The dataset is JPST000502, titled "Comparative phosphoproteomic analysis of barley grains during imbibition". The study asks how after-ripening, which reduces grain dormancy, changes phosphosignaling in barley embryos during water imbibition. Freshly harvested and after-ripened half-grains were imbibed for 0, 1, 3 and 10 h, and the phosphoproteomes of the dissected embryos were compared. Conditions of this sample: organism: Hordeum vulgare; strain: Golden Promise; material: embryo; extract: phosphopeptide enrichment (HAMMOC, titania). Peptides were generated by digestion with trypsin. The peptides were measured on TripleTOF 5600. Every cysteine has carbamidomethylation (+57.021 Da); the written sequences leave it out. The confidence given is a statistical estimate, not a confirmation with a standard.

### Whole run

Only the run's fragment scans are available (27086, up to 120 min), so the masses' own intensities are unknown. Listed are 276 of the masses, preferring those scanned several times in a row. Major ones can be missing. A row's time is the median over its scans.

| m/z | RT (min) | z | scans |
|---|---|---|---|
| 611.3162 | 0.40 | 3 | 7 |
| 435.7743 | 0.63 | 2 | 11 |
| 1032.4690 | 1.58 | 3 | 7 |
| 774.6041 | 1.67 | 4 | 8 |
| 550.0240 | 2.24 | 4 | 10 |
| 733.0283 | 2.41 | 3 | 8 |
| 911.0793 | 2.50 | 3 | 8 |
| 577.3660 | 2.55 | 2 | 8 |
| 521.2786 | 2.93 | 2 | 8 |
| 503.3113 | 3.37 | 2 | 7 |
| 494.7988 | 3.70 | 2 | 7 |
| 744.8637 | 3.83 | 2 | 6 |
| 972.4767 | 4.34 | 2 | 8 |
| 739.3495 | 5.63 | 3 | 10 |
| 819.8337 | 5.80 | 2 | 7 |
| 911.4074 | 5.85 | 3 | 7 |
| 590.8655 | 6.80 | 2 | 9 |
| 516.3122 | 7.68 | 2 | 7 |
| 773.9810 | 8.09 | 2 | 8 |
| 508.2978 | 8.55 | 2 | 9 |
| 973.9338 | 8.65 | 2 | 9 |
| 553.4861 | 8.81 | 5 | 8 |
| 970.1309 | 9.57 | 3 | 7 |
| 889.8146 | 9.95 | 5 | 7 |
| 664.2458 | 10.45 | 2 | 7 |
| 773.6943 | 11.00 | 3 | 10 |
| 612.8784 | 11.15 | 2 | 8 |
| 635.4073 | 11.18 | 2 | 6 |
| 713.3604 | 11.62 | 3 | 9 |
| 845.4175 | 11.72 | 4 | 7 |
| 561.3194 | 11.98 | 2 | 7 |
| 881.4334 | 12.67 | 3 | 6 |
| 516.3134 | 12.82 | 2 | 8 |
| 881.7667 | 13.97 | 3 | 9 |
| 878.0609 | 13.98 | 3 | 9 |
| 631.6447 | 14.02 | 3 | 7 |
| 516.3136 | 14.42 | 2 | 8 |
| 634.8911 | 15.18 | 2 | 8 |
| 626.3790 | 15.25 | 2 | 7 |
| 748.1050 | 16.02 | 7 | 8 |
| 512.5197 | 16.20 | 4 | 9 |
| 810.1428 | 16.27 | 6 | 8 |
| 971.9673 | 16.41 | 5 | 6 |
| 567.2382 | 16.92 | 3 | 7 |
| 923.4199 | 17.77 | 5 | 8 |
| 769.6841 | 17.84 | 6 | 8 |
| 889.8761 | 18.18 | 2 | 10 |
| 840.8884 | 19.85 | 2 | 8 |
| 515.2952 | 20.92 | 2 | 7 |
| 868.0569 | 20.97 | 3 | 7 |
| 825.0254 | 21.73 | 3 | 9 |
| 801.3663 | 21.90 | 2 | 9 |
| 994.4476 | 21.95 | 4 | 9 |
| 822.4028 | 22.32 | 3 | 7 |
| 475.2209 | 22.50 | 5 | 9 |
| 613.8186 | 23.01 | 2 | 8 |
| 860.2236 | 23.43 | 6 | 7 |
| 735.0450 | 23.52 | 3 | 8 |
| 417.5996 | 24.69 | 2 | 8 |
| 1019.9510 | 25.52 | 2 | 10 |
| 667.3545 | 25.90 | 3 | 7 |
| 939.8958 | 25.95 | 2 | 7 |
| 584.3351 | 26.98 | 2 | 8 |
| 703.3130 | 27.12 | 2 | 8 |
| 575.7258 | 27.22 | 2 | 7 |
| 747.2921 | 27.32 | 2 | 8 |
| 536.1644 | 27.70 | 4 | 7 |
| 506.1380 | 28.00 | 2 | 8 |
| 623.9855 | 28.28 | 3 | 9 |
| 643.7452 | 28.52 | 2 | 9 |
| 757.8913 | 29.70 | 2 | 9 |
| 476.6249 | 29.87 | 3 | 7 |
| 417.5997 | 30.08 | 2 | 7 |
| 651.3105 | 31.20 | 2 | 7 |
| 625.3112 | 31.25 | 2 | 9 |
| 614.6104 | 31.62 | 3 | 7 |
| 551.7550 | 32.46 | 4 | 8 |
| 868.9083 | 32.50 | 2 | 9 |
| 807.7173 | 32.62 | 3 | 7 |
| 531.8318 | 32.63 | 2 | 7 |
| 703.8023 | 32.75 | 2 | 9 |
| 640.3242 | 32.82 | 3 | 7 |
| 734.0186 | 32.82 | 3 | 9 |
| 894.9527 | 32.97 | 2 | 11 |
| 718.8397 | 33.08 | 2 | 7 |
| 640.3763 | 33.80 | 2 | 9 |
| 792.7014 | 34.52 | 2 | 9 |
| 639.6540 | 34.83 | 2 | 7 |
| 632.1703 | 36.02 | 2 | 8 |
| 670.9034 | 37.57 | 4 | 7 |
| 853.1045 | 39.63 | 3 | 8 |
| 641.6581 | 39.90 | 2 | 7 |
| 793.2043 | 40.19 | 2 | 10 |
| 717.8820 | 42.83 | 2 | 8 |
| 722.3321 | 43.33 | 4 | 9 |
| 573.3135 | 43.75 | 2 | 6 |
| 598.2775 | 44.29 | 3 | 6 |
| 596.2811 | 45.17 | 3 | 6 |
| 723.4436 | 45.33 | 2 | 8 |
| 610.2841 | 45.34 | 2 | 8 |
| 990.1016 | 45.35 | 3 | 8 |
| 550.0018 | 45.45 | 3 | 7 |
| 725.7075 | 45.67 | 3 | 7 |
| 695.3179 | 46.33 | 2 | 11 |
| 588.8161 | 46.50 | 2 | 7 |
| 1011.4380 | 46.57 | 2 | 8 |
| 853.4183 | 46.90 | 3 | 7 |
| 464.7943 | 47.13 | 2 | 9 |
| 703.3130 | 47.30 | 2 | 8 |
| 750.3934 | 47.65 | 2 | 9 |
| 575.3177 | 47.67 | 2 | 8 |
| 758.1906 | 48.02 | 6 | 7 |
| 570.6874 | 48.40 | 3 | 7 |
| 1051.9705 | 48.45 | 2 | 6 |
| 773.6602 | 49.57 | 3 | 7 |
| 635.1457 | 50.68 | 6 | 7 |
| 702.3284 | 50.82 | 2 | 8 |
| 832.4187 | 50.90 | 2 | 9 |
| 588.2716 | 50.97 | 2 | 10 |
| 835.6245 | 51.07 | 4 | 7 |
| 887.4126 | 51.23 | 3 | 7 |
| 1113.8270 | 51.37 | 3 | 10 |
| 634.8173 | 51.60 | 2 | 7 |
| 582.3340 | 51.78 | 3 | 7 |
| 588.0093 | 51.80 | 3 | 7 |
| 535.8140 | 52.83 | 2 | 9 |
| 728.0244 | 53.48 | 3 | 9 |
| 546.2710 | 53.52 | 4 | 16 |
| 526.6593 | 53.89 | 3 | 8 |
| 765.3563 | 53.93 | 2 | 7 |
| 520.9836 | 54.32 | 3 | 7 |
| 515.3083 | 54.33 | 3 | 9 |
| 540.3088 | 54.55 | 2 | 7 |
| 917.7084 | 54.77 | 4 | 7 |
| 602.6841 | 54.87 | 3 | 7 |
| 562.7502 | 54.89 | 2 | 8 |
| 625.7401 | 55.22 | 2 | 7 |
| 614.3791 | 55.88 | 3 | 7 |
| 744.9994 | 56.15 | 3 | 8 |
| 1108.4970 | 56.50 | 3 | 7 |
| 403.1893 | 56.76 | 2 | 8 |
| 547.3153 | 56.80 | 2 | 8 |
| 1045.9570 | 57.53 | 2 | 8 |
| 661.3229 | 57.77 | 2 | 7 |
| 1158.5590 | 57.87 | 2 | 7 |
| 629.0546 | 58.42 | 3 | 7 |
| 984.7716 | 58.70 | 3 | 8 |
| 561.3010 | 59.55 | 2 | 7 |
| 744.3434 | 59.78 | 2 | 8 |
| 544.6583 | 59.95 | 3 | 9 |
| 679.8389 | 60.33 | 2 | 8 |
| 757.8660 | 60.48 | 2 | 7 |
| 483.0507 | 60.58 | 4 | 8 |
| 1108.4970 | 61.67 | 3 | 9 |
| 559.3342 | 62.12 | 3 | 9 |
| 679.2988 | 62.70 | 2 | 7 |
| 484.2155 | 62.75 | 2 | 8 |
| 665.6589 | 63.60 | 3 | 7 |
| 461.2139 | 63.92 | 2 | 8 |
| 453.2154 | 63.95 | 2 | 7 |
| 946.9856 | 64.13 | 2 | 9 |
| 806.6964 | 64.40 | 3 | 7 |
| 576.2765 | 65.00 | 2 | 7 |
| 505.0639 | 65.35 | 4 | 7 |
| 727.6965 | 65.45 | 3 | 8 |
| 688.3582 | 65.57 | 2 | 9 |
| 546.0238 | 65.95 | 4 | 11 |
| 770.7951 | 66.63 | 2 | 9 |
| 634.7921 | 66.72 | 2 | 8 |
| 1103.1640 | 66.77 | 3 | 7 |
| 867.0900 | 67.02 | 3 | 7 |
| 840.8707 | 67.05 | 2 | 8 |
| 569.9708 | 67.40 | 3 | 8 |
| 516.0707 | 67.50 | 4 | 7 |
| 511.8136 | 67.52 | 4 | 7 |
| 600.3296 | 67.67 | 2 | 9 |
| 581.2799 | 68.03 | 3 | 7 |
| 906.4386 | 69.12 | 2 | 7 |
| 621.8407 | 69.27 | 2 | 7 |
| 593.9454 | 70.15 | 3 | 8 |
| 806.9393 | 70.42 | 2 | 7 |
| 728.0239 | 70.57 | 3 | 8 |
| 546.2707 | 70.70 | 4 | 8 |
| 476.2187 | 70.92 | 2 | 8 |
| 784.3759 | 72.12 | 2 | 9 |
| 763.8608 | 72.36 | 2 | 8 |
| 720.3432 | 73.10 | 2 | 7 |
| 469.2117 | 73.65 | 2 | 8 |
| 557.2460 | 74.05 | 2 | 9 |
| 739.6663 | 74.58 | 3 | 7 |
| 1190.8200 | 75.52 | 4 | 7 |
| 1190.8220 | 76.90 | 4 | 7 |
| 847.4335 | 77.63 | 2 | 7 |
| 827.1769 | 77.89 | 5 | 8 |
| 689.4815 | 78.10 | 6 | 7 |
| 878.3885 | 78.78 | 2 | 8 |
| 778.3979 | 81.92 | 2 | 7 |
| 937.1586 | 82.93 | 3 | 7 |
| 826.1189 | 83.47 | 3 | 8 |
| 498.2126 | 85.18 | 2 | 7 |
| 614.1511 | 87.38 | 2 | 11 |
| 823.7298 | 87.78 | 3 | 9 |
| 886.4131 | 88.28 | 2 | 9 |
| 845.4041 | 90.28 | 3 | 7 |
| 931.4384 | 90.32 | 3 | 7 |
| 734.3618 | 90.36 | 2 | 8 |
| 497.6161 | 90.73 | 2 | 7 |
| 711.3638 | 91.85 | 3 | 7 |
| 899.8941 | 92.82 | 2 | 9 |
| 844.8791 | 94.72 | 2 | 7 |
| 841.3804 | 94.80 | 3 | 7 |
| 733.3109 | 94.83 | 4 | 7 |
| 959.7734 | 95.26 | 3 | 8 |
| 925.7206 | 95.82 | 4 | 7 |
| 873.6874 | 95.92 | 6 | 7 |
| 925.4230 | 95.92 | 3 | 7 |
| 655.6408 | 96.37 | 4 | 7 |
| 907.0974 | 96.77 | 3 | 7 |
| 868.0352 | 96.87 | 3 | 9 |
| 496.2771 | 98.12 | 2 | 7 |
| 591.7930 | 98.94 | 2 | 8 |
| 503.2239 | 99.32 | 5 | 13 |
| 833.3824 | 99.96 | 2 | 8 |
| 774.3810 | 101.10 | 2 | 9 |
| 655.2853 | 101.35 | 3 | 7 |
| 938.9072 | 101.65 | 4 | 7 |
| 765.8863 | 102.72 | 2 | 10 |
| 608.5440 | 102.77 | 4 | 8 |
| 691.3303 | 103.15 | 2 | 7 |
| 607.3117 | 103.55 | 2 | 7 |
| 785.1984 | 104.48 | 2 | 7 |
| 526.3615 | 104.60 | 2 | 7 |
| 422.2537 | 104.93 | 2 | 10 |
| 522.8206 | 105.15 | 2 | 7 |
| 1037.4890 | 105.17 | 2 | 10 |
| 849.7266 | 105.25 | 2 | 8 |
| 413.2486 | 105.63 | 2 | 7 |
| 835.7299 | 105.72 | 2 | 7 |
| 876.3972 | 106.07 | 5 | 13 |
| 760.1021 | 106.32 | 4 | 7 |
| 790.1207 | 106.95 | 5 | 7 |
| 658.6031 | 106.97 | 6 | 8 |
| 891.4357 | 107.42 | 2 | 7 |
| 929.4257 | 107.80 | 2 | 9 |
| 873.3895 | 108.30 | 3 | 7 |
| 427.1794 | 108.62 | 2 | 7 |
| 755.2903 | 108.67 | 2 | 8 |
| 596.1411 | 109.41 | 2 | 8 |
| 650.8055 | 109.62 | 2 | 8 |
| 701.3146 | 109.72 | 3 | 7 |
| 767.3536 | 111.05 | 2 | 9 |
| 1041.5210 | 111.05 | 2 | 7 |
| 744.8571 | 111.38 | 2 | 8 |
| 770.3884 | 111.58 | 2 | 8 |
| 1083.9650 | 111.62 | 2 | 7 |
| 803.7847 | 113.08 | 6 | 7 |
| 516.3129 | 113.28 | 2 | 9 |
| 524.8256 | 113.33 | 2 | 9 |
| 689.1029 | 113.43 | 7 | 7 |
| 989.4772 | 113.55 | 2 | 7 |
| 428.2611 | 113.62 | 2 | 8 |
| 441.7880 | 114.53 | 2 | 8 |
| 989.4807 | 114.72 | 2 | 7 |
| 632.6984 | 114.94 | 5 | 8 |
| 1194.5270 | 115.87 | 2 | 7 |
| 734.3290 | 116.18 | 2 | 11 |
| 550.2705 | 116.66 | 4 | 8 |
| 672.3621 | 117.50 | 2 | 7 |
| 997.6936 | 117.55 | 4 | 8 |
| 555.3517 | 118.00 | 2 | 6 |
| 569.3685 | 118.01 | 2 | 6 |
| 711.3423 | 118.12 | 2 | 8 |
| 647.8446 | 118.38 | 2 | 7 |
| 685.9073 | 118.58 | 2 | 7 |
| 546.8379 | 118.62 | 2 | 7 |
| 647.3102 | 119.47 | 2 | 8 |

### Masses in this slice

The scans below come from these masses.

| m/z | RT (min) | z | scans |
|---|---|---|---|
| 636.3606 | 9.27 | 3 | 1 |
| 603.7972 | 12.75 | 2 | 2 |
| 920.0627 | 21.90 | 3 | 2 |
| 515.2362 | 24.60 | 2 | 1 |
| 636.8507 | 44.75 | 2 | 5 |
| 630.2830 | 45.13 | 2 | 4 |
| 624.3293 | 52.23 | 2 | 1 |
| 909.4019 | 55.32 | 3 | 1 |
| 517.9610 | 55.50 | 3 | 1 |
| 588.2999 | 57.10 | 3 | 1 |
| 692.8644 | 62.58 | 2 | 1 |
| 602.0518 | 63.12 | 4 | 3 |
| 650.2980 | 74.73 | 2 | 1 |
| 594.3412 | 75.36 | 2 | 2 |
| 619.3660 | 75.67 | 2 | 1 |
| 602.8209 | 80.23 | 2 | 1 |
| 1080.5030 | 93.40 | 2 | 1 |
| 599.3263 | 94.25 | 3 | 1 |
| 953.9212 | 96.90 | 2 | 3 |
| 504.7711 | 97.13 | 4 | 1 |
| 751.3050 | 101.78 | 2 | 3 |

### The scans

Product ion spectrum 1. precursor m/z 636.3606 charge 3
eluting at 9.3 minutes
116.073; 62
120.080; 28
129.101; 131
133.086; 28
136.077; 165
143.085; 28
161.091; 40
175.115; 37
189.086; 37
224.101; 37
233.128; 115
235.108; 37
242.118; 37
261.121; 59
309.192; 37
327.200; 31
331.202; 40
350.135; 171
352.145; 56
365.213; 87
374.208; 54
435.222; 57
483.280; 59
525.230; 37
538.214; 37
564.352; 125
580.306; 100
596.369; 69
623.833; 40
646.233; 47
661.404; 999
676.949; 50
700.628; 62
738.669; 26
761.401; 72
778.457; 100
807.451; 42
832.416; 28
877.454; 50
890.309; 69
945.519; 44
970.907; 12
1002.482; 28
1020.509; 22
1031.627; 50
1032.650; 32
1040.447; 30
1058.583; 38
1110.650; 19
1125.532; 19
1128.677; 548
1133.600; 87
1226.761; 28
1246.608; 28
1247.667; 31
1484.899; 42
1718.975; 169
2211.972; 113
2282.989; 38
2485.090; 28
ID: STYADIKPGSIIPYLLR - firm, 99%
Fragment ions:
661.404  y5
1128.677  y10
350.135  YAD internal
1718.975  y15
136.077  imm(Y)
564.352  y4
233.128  PY-CO internal
778.457  y14²⁺
1133.600  b11
261.121  PY internal
352.145  b3
374.208  IPY internal
1031.627  y9
1484.899  y13
161.091  a2
331.202  y5²⁺
623.833  b12²⁺
189.086  b2
235.108  YA internal
538.214  b5
1002.482  b10-H2O
1020.509  b10
1110.650  y10-H2O

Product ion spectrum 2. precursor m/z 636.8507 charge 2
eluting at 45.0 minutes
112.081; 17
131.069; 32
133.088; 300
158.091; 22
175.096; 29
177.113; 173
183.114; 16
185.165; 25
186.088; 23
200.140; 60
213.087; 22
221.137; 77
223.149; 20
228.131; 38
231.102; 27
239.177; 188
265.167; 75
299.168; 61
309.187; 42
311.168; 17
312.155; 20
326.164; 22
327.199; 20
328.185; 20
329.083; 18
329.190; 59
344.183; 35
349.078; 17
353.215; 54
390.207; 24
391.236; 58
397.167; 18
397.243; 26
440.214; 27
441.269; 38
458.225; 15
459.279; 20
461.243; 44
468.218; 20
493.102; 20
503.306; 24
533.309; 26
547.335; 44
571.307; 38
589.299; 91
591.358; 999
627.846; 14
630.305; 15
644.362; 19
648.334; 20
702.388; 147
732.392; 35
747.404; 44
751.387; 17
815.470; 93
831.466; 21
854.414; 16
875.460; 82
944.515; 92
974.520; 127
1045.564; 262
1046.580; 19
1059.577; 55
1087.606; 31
ID: NITEIIQASGAR - firm, 99%
Fragment ions:
1045.564  y10
702.388  y7
815.470  y8
944.515  y9
589.299  y6
200.140  a2
461.243  y5
228.131  b2
571.307  b5
344.183  ITE internal
440.214  b4-H2O
390.207  y4
158.091  y1-NH3
312.155  b3-NH3
311.168  b3-H2O
458.225  b4
627.846  precursor-H2O²⁺
Likely co-fragmented peptide: NAIVQVDAAPFK/2 at m/z 636.85, with b2 186.088, b3 299.168, y3 391.236, y5 533.309, y6 648.334, y7 747.404, y8 875.460, y10 1087.606

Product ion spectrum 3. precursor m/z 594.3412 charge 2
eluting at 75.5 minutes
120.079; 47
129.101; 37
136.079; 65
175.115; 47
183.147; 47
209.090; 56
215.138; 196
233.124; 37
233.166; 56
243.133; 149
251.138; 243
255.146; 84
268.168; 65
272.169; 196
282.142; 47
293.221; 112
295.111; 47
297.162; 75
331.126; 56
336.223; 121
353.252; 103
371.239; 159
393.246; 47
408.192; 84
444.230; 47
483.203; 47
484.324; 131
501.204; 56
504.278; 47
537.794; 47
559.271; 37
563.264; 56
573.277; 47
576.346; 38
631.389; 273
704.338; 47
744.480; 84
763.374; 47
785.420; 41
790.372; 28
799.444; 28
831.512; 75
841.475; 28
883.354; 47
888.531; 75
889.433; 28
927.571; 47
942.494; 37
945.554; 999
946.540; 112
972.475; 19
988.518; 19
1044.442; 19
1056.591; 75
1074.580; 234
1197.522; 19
ID: IEGGSLFIVPR - firm, 99%
Fragment ions:
945.554  y9
631.389  y5
1074.580  y10
215.138  a2
272.169  y2
371.239  y3
243.133  b2
484.324  y4
744.480  y6
255.146  y2-NH3
1056.591  y10-H2O
831.512  y7
888.531  y8
331.126  EGGS internal
120.079  imm(F)
282.142  b3-H2O
537.794  y10²⁺
799.444  b8-H2O

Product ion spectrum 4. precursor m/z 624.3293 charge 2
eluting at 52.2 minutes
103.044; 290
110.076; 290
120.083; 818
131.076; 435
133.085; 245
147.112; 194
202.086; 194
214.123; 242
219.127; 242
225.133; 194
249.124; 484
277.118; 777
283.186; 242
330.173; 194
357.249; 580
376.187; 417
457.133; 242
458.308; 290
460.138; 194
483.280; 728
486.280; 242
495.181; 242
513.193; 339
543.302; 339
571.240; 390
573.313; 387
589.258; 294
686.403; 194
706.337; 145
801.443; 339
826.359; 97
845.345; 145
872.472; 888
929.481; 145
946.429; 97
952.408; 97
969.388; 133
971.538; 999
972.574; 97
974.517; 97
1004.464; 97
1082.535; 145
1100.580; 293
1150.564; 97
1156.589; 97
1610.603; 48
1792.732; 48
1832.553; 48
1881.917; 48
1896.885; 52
ID: FEVADDITPIK - firm, 99%
Fragment ions:
971.538  y9
872.472  y8
277.118  b2
357.249  y3
249.124  a2
376.187  b3
1100.580  y10
147.112  y1
686.403  y6

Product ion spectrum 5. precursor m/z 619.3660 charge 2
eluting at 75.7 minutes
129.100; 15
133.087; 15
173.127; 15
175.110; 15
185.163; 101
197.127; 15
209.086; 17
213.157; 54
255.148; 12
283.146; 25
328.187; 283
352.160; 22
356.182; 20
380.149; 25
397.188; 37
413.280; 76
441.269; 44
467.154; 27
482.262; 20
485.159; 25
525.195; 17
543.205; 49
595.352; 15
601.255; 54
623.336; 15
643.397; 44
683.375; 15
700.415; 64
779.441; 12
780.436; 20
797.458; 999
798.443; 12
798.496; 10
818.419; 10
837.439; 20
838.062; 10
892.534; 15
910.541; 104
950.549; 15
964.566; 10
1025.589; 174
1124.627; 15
ID: LVDIPGGANLLR - firm, 99%
Fragment ions:
797.458  y8
328.187  b3
1025.589  y10
910.541  y9
185.163  a2
700.415  y7
213.157  b2
441.269  b4
643.397  y6
780.436  y8-NH3
837.439  b9
595.352  b6
683.375  y7-NH3
950.549  b10
1124.627  y11

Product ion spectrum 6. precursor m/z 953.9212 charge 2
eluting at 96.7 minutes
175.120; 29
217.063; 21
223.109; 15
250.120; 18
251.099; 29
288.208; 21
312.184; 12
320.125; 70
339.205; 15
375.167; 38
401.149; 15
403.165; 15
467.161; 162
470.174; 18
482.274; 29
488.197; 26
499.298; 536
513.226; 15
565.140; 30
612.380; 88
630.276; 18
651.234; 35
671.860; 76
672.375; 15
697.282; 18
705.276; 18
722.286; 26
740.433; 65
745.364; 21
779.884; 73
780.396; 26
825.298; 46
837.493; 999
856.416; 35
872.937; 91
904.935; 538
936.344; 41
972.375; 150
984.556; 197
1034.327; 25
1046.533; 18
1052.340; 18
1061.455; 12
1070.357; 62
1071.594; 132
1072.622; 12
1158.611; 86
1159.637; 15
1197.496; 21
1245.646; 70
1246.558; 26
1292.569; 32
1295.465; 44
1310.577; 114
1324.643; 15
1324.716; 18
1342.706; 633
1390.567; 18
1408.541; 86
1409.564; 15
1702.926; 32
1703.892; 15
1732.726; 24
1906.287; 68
ID: SYS(ph)M(ox)PSSSFPQLPNIR - firm, 98%
Fragment ions:
837.493  y7
1342.706  y12
904.935  precursor-H3PO4²⁺
499.298  y4
984.556  y8
467.161  b4-H3PO4
972.375  b9-H3PO4
1071.594  y9
1310.577  b12-H3PO4
612.380  y5
1408.541  b12
1158.611  y10
671.860  y12²⁺
779.884  y14-H3PO4²⁺
320.125  b3-H3PO4
1245.646  y11
740.433  y6
1070.357  b9
825.298  b8-H3PO4
1295.465  b11
651.234  b6-H3PO4
565.140  b4
175.120  y1
251.099  b2
482.274  y4-NH3
1732.726  b15
1197.496  b11-H3PO4
288.208  y2
745.364  y13²⁺
1324.716  y12-H2O
1052.340  b9-H2O
339.205  PQL internal
223.109  a2

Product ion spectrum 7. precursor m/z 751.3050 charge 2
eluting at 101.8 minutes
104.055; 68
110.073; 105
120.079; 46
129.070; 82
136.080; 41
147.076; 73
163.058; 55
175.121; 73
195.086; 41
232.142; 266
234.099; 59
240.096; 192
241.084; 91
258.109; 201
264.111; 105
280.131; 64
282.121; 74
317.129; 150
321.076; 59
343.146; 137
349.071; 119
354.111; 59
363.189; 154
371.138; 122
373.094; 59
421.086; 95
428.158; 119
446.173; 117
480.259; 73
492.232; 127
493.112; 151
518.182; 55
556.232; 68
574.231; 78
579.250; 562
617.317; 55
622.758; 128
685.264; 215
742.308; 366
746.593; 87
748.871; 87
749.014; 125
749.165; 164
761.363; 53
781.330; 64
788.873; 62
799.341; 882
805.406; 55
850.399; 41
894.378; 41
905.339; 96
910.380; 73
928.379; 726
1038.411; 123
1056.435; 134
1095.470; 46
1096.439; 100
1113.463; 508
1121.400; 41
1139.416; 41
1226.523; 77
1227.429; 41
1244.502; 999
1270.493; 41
ID: EQMGQEGYSEMGR - firm, 99%
Fragment ions:
1244.502  y11
799.341  y7
928.379  y8
579.250  y5
1113.463  y10
742.308  y6
232.142  y2
685.264  b6-H2O
258.109  b2
240.096  b2-H2O
317.129  QMG internal
1056.435  y9
622.758  y11²⁺
492.232  y4
1038.411  y9-H2O
371.138  b3-H2O
428.158  b4-H2O
446.173  b4
1096.439  y10-NH3
905.339  b8-H2O
241.084  b2-NH3
574.231  b5
910.380  y8-H2O
175.121  y1
104.055  imm(M)
781.330  y7-H2O
1095.470  y10-H2O
1121.400  b10-H2O
1139.416  b10
1270.493  b11

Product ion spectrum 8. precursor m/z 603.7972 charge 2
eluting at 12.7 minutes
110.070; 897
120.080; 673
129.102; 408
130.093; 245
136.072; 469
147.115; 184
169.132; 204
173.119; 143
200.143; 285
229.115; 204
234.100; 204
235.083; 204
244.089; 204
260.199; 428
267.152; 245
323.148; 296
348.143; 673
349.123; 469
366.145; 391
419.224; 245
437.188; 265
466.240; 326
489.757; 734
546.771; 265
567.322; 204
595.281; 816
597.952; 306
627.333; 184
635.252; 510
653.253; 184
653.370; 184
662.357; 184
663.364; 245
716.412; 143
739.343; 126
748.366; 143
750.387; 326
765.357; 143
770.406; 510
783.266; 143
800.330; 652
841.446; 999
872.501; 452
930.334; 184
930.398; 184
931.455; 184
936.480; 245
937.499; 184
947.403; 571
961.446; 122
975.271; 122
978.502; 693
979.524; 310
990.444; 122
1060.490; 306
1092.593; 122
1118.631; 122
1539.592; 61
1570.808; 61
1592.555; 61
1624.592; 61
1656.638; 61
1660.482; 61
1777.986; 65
ID: NNHASEFFLK - firm, 99%
Fragment ions:
841.446  y7
110.070  imm(H)
595.281  precursor-NH3²⁺
489.757  y8²⁺
978.502  y8
120.080  imm(F)
348.143  b3-H2O
800.330  b7
947.403  b8
635.252  b6-H2O
770.406  y6
349.123  b3-NH3
260.199  y2
129.102  y1-H2O
366.145  b3
1060.490  b9
323.148  NHA internal
437.188  b4
546.771  y9²⁺
147.115  y1
653.253  b6

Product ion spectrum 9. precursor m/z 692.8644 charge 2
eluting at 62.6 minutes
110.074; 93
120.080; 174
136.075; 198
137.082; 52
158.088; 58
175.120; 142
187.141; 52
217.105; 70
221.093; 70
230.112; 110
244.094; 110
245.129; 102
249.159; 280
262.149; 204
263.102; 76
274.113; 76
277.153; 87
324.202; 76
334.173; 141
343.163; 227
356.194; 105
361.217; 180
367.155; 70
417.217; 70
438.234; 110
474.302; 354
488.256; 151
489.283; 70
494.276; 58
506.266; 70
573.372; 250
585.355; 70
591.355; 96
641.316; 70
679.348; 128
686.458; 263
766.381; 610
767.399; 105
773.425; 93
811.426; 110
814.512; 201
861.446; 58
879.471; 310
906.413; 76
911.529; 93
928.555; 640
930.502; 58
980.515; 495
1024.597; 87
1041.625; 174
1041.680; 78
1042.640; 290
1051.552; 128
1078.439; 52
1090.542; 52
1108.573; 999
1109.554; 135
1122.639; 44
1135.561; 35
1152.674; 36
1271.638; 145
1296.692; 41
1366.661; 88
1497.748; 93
ID: LYGATLSW(kyn)NVTR - good, 90%
Fragment ions:
1108.573  y10
766.381  y6
980.515  y8
879.471  y7
249.159  a2
136.075  imm(Y)
488.256  b5-H2O
1271.638  y11
175.120  y1
334.173  b3
1109.554  b10
679.348  y5
1051.552  y9
230.112  GAT internal
277.153  b2
506.266  b5
221.093  YG internal
489.283  y4
861.446  y7-H2O

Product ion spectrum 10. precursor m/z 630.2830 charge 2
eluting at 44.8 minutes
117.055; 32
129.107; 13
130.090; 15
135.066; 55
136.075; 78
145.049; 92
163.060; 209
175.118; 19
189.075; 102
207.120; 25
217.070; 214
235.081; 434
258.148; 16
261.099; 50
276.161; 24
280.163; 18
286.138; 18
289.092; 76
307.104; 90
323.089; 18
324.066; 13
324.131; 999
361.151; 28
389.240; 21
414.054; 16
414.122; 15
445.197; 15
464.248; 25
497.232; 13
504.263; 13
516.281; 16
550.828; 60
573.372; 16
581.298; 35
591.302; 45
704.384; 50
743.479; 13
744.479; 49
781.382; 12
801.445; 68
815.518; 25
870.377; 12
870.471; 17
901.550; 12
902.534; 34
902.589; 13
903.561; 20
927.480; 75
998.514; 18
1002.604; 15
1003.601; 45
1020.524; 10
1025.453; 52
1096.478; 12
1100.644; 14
ID: YAGS(ph)PLSDLEK - firm, 99%
Fragment ions:
136.075  imm(Y)
927.480  y9-H3PO4
801.445  y7
1025.453  y9
704.384  y6
591.302  y5
581.298  precursor-H3PO4²⁺
361.151  b4-H3PO4
464.248  y9-H3PO4²⁺
389.240  y3
998.514  y10-H3PO4
870.471  y8-H3PO4
258.148  y2-H2O
504.263  y4
1096.478  y10

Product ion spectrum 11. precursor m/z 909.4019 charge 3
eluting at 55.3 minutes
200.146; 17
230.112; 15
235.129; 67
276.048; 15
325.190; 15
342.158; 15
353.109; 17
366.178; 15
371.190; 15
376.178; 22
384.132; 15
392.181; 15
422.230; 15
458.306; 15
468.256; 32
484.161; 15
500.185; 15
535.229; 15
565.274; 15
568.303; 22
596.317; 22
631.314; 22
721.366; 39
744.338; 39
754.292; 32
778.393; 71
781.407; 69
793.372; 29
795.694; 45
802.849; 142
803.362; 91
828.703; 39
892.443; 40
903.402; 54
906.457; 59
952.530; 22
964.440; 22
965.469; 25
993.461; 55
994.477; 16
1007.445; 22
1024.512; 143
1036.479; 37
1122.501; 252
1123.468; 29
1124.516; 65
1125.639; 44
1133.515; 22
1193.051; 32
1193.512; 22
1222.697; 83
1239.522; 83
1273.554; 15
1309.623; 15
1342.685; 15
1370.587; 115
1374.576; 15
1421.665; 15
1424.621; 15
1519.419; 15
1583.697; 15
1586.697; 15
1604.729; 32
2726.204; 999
ID: SGVPFS(ph)PVRDPHMDMTNGPATNYR - good, 85%
Fragment ions:
2726.204  precursor
1122.501  b10
1024.512  b10-H3PO4
802.849  y14²⁺
1370.587  y12
1239.522  y11
778.393  y7
1124.516  y10
993.461  y9
903.402  precursor-H2O³⁺
892.443  y8
721.366  y6
744.338  b13²⁺
1036.479  y18²⁺
468.256  PVRD internal
1193.051  y21-H3PO4²⁺
1193.512  y20²⁺
384.132  HMD internal
1586.697  y14-H2O

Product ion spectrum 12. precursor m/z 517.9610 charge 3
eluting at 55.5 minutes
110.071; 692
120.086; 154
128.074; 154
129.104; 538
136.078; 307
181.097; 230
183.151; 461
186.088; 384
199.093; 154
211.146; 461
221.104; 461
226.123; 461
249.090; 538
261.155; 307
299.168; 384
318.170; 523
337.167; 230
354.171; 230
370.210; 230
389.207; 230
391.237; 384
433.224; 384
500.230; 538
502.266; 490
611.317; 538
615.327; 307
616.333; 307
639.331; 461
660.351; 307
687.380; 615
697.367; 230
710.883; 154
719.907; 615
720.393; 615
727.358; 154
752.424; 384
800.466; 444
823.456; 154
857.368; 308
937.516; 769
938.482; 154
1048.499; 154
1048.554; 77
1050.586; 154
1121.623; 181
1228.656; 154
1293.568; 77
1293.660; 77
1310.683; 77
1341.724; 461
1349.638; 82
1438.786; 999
ID: IPLYQHIANLAGNK - firm, 99%
Fragment ions:
1438.786  y13
937.516  y9
110.071  imm(H)
719.907  y13²⁺
687.380  y7
129.104  y1-H2O
502.266  PLYQ internal
183.151  a2
211.146  b2
639.331  PLYQH internal
1341.724  y12
800.466  y8
136.078  imm(Y)
261.155  y2
616.333  y6
370.210  ANLA internal
389.207  y4
1050.586  b9
1228.656  y11
1048.554  y10-NH3

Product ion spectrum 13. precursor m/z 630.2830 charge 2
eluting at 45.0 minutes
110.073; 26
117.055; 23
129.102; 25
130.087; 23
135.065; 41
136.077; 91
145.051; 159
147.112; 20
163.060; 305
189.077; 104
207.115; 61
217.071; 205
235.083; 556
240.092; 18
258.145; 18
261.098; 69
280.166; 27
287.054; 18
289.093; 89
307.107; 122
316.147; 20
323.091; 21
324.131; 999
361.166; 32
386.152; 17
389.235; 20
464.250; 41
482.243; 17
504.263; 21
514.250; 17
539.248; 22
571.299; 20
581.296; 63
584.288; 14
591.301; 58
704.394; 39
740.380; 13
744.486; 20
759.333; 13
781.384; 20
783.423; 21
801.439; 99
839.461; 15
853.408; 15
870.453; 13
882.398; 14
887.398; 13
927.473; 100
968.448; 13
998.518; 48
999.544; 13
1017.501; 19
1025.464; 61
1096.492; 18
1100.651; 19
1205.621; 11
Same precursor as scan 10 and at about the same time. Shared peaks include scan 10's y3, y4, y5, y6, y7, y9 and y10.
ID: YAGS(ph)PLSDLEK - firm, 99%
Fragment ions:
927.473  y9-H3PO4
801.439  y7
136.077  imm(Y)
581.296  precursor-H3PO4²⁺
207.115  a2
1025.464  y9
591.301  y5
998.518  y10-H3PO4
464.250  y9-H3PO4²⁺
704.394  y6
129.102  y1-H2O
130.087  y1-NH3
504.263  y4
783.423  y7-H2O
147.112  y1
389.235  y3
258.145  y2-H2O
1096.492  y10
870.453  y8-H3PO4
968.448  y8

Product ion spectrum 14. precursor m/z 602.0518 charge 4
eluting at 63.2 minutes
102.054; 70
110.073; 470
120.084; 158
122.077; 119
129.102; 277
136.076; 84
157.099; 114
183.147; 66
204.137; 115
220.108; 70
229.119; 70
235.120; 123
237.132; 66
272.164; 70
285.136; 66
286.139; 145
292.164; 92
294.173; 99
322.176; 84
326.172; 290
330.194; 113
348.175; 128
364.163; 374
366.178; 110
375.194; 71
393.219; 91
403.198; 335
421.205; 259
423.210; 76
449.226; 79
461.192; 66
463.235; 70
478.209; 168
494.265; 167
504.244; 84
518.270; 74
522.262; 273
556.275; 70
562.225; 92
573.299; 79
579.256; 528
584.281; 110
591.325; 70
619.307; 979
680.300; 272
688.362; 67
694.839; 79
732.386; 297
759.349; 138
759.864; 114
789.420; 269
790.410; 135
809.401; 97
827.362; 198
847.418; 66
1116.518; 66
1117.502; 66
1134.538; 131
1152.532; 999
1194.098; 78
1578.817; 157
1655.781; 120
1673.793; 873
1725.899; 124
ID: KYEPTIGVEVHPLDFTTNCGK - firm, 99%
Fragment ions:
1152.532  y10
619.307  b5
1673.793  y15
579.256  y5
110.073  imm(H)
364.163  y3
403.198  b3-H2O
732.386  b6
326.172  PLD internal
129.102  y1-H2O
680.300  y6
789.420  b7
421.205  b3
827.362  y7
478.209  y4
1578.817  b14
286.139  GVE internal
759.349  y13²⁺
1134.538  y10-H2O
1725.899  b15
235.120  HP internal
1655.781  y15-H2O
204.137  y2
366.178  EVH internal
292.164  b2
562.225  y5-NH3
393.219  a3
136.076  imm(Y)
694.839  y12²⁺
518.270  b4
102.054  imm(E)
229.119  VE internal
237.132  VH internal

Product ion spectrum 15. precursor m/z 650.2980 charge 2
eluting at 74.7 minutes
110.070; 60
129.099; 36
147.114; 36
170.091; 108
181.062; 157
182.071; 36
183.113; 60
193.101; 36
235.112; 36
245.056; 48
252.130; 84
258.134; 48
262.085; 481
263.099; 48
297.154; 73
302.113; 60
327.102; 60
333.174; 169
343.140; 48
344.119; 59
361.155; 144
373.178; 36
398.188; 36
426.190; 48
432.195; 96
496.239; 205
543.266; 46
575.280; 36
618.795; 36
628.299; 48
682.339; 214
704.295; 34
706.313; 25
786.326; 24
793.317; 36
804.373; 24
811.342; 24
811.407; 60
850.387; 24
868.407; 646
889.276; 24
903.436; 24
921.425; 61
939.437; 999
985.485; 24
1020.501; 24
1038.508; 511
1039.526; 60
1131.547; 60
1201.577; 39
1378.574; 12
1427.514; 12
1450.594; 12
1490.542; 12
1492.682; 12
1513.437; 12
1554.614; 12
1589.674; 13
ID: NM(ox)VAGESVYGEK - firm, 99%
Fragment ions:
939.437  y9
868.407  y8
1038.508  y10
262.085  b2
682.339  y6
496.239  y4
333.174  y3
361.155  b3
432.195  b4
297.154  b3-CH4SO
921.425  y9-H2O
245.056  b2-NH3
343.140  b3-H2O
426.190  y8-NH3²⁺
147.114  y1
850.387  y8-H2O
1020.501  y10-H2O

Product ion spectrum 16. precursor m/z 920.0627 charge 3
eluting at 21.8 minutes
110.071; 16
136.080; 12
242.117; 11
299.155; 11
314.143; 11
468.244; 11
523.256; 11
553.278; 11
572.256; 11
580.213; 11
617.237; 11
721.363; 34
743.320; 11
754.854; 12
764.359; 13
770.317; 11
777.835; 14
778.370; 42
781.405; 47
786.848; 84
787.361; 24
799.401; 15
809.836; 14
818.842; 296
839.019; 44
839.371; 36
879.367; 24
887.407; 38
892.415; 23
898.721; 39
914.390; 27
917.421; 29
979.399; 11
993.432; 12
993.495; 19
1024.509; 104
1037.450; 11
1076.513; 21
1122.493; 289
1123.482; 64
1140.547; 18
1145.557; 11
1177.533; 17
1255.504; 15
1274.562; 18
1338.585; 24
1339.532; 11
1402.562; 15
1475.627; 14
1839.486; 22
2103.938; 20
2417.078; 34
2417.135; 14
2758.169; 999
ID: S(ph)GVPFSPVRDPHM(ox)DM(ox)TNGPATNYR - tentative, 45%; else SGVPFS(ph)PVRDPHM(ox)DM(ox)TNGPATNYR - tentative, 45%
These differ only in where the modification sits.
Fragment ions (best match):
2758.169  precursor
818.842  y14²⁺
1122.493  b10
1024.509  b10-H3PO4
786.848  y14-CH4SO²⁺
1123.482  y10-NH3
778.370  y7
898.721  precursor-CH4SO³⁺
887.407  precursor-H3PO4³⁺
2417.078  y21-H2O
721.363  y6
914.390  precursor-NH3³⁺
1338.585  b12-H2O
892.415  y8
1076.513  y10-CH4SO
2103.938  y18
110.071  imm(H)
1402.562  y12
809.836  b14²⁺
1475.627  y13-CH4SO
553.278  y4
743.320  b13-H2O²⁺
770.317  y13²⁺

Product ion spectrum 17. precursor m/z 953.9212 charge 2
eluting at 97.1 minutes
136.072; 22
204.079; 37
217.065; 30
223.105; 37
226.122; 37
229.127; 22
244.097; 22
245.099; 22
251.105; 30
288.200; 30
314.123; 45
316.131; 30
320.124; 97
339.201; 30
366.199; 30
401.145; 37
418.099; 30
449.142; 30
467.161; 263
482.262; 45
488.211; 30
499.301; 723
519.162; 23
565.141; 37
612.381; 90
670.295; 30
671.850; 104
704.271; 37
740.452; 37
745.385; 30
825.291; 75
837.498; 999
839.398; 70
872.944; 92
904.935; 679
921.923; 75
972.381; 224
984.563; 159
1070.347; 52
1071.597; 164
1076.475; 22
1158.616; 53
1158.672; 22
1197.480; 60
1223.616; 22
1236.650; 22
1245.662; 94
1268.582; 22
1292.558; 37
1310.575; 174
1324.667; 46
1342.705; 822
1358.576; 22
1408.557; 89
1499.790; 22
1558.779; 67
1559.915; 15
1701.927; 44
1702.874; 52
The same precursor as scan 6 and at about the same time. The peaks in common include that scan's y5, y7, y8, y9, y10, y11, y12 and y12²⁺.
ID: SYS(ph)M(ox)PSSSFPQLPNIR - good, 90%; else S(ph)YSM(ox)PSSSFPQLPNIR - speculative, 10%
These differ only in where the modification sits.
Fragment ions (best match):
837.498  y7
1342.705  y12
499.301  y4
904.935  precursor-H3PO4²⁺
467.161  b4-H3PO4
972.381  b9-H3PO4
1310.575  b12-H3PO4
1071.597  y9
984.563  y8
671.850  y12²⁺
320.124  b3-H3PO4
1245.662  y11
612.381  y5
1408.557  b12
921.923  precursor-CH4SO²⁺
1558.779  y14-H3PO4
1197.480  b11-H3PO4
1158.616  y10
1070.347  b9
223.105  a2
565.141  b4
740.452  y6
251.105  b2
288.200  y2
339.201  PQL internal
418.099  b3
745.385  y13²⁺

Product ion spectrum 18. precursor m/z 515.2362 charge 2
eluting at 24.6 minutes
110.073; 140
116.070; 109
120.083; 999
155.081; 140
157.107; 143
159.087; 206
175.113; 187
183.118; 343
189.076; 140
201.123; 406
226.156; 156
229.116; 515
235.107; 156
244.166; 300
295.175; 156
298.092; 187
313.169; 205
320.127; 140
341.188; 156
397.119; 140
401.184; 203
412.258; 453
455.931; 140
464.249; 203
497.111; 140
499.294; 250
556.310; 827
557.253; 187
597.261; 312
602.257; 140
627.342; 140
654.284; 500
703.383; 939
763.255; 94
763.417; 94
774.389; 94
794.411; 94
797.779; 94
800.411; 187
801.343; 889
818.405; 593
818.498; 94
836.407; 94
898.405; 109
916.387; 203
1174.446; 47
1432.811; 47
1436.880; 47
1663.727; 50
ID: LDFGSVS(ph)PK - firm, 98%
Fragment ions:
120.083  imm(F)
703.383  y7-H3PO4
801.343  y7
556.310  y6-H3PO4
818.405  y8-H3PO4
229.116  b2
654.284  y6
412.258  y4-H3PO4
201.123  a2
597.261  y5
244.166  y2
499.294  y5-H3PO4
401.184  y7²⁺
916.387  y8
226.156  y2-H2O

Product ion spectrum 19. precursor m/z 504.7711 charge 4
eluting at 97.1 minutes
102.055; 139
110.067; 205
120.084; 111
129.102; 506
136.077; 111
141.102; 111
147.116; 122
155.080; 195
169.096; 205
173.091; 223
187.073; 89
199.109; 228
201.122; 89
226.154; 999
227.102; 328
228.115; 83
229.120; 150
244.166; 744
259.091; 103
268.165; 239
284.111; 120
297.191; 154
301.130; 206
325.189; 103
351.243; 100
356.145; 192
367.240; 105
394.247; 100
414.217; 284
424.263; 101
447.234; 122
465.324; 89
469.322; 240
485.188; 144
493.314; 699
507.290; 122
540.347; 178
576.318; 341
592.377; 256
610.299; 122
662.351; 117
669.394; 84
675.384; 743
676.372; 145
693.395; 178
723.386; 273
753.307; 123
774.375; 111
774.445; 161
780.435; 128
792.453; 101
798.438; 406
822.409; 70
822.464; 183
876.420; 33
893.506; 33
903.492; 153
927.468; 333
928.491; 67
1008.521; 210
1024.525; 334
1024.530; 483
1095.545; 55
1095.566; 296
ID: EAPKPAVVEAPEEEAPKPK - firm, 99%
Fragment ions:
226.154  y2-H2O
244.166  y2
675.384  b7-H2O
493.314  PKPAV internal
129.102  y1-H2O
1024.530  y9
798.438  y7
576.318  b6-H2O
927.468  y8
1095.566  y10
469.322  y4
268.165  PAV internal
173.091  a2
356.145  PEE internal
540.347  y5
693.395  b7
774.445  b8-H2O
297.191  APK internal
903.492  b9-H2O
676.372  b7-NH3
485.188  PEEE internal
102.055  a1
780.435  y7-H2O
662.351  y12²⁺
774.375  b15²⁺
792.453  b8
394.247  APKP internal
669.394  y6

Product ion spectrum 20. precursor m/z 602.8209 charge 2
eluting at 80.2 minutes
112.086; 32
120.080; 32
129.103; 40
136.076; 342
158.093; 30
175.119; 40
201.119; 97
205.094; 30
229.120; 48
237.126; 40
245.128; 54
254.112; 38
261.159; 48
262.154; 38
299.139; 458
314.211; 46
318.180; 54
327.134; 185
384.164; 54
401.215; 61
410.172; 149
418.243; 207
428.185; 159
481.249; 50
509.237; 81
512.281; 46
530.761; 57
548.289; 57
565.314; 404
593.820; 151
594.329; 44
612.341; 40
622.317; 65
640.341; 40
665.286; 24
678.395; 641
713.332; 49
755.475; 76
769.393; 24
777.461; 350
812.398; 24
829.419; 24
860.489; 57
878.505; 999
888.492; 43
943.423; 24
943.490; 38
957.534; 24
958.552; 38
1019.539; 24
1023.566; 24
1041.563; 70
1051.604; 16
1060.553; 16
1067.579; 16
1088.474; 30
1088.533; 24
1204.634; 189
ID: YYTVLFGVSR - firm, 99%
Fragment ions:
878.505  y8
678.395  y6
299.139  a2
565.314  y5
777.461  y7
136.076  imm(Y)
418.243  y4
1204.634  precursor
327.134  b2
428.185  b3
593.820  precursor-H2O²⁺
410.172  b3-H2O
509.237  b4-H2O
1041.563  y9
622.317  b5-H2O
401.215  y4-NH3
548.289  y5-NH3
860.489  y8-H2O
245.128  y2-NH3
318.180  LFG internal
261.159  LF internal
512.281  y9-H2O²⁺
175.119  y1
612.341  a5
640.341  b5
262.154  y2
943.490  b8
112.086  imm(R-NH3)
120.080  imm(F)
158.093  y1-NH3
769.393  b6-H2O
1023.566  y9-H2O

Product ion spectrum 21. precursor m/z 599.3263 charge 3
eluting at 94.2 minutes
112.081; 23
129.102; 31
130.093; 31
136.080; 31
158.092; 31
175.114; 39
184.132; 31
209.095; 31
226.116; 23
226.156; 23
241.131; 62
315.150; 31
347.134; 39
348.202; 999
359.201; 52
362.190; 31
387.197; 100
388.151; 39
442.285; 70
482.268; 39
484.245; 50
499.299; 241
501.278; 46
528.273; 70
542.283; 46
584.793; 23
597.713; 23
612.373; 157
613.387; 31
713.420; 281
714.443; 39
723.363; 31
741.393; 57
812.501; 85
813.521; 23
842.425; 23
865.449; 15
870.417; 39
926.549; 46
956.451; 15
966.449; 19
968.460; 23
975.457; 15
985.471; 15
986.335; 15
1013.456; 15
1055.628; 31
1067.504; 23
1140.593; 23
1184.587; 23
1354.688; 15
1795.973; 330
ID: TREPKEENVTLGPAVR - firm, 99%
Fragment ions:
713.420  y7
499.299  y5
612.373  y6
387.197  b3
812.501  y8
442.285  y4
241.131  b2-NH3
741.393  b6
359.201  a3
484.245  b4
542.283  b9²⁺
926.549  y9
482.268  y5-NH3
870.417  b7
158.092  y1-NH3
362.190  b6-H2O²⁺
226.116  GPA internal
1184.587  b10
966.449  b8-H2O
1354.688  b12

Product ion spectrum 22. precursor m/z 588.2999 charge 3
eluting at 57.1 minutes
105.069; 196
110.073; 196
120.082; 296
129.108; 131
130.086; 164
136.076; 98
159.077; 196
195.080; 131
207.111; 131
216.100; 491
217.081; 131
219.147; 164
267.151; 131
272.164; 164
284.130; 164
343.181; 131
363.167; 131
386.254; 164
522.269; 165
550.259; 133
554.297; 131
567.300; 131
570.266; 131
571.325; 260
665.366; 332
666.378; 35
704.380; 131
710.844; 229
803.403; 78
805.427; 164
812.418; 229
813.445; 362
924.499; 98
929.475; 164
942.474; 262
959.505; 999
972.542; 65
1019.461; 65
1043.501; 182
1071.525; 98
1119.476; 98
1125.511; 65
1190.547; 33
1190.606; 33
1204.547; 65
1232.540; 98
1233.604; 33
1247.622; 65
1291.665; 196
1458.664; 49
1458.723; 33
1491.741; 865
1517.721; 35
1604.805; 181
ID: SAIAETFTHTDSELLK - firm, 99%
Fragment ions:
1491.741  y13
120.082  imm(F)
942.474  y8
710.844  y12²⁺
159.077  b2
110.073  imm(H)
1291.665  y11
1604.805  y14
522.269  y9²⁺
130.086  y1-NH3
272.164  b3
805.427  y7
704.380  y6
803.403  b8-H2O
1190.606  y10

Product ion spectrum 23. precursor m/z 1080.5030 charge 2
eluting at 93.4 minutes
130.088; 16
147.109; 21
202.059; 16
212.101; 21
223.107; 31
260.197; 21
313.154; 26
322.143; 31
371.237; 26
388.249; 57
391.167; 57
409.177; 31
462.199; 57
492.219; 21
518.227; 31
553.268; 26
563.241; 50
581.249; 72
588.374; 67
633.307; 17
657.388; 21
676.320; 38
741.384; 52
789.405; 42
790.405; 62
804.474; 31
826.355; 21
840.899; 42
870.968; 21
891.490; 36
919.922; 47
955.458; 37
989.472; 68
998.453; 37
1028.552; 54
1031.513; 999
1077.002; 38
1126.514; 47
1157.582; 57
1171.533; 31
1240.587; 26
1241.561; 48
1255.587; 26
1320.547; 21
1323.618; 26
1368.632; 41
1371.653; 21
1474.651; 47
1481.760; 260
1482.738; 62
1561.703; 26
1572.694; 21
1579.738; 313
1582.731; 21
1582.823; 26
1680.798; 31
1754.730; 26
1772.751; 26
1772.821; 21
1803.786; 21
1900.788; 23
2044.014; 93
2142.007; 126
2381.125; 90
ID: SYASATPNLEHSFS(ph)SIQLK - fair, 80%; else SYASATPNLEHS(ph)FSSIQLK - speculative, 20%
These differ only in where the modification sits.
Fragment ions (best match):
1031.513  precursor-H3PO4²⁺
1579.738  y13
1481.760  y13-H3PO4
581.249  b6
989.472  y8
588.374  y5
388.249  y3
391.167  b4-H2O
462.199  b5-H2O
1157.582  y10-H3PO4
1028.552  y9-H3PO4
741.384  y13-H3PO4²⁺
563.241  b6-H2O
1241.561  b12-NH3
919.922  y16²⁺
1126.514  y9
1474.651  b14-H3PO4
840.899  y14²⁺
1368.632  y11
676.320  y11-NH3²⁺
955.458  y17²⁺
998.453  b18-H2O²⁺
891.490  y8-H3PO4
1171.533  b11
223.107  a2
322.143  b3
409.177  b4
804.474  y7-H3PO4
1680.798  y14
1772.751  b16
1255.587  y10
1561.703  b15-H3PO4
1582.823  y14-H3PO4
1754.730  b16-H2O
1900.788  b17
212.101  PN internal
260.197  y2
657.388  y6-H3PO4
130.088  y1-NH3

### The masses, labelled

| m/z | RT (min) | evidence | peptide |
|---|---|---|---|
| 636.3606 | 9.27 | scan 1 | STYADIKPGSIIPYLLR |
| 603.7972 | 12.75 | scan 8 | NNHASEFFLK |
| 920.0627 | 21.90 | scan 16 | S(ph)GVPFSPVRDPHM(ox)DM(ox)TNGPATNYR (site uncertain) |
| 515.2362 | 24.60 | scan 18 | LDFGSVS(ph)PK |
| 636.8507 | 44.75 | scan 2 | NITEIIQASGAR |
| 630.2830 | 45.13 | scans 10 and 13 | YAGS(ph)PLSDLEK |
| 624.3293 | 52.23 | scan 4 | FEVADDITPIK |
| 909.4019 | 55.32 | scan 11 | SGVPFS(ph)PVRDPHMDMTNGPATNYR |
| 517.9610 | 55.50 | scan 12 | IPLYQHIANLAGNK |
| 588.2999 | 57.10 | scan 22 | SAIAETFTHTDSELLK |
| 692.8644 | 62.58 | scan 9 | LYGATLSW(kyn)NVTR |
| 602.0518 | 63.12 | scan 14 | KYEPTIGVEVHPLDFTTNCGK |
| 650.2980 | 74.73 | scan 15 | NM(ox)VAGESVYGEK |
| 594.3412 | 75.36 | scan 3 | IEGGSLFIVPR |
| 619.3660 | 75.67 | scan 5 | LVDIPGGANLLR |
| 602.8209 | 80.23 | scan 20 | YYTVLFGVSR |
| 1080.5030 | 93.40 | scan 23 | SYASATPNLEHSFS(ph)SIQLK (site uncertain) |
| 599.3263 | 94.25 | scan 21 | TREPKEENVTLGPAVR |
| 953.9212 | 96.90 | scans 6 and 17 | SYS(ph)M(ox)PSSSFPQLPNIR |
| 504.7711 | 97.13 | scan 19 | EAPKPAVVEAPEEEAPKPK |
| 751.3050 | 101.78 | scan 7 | EQMGQEGYSEMGR |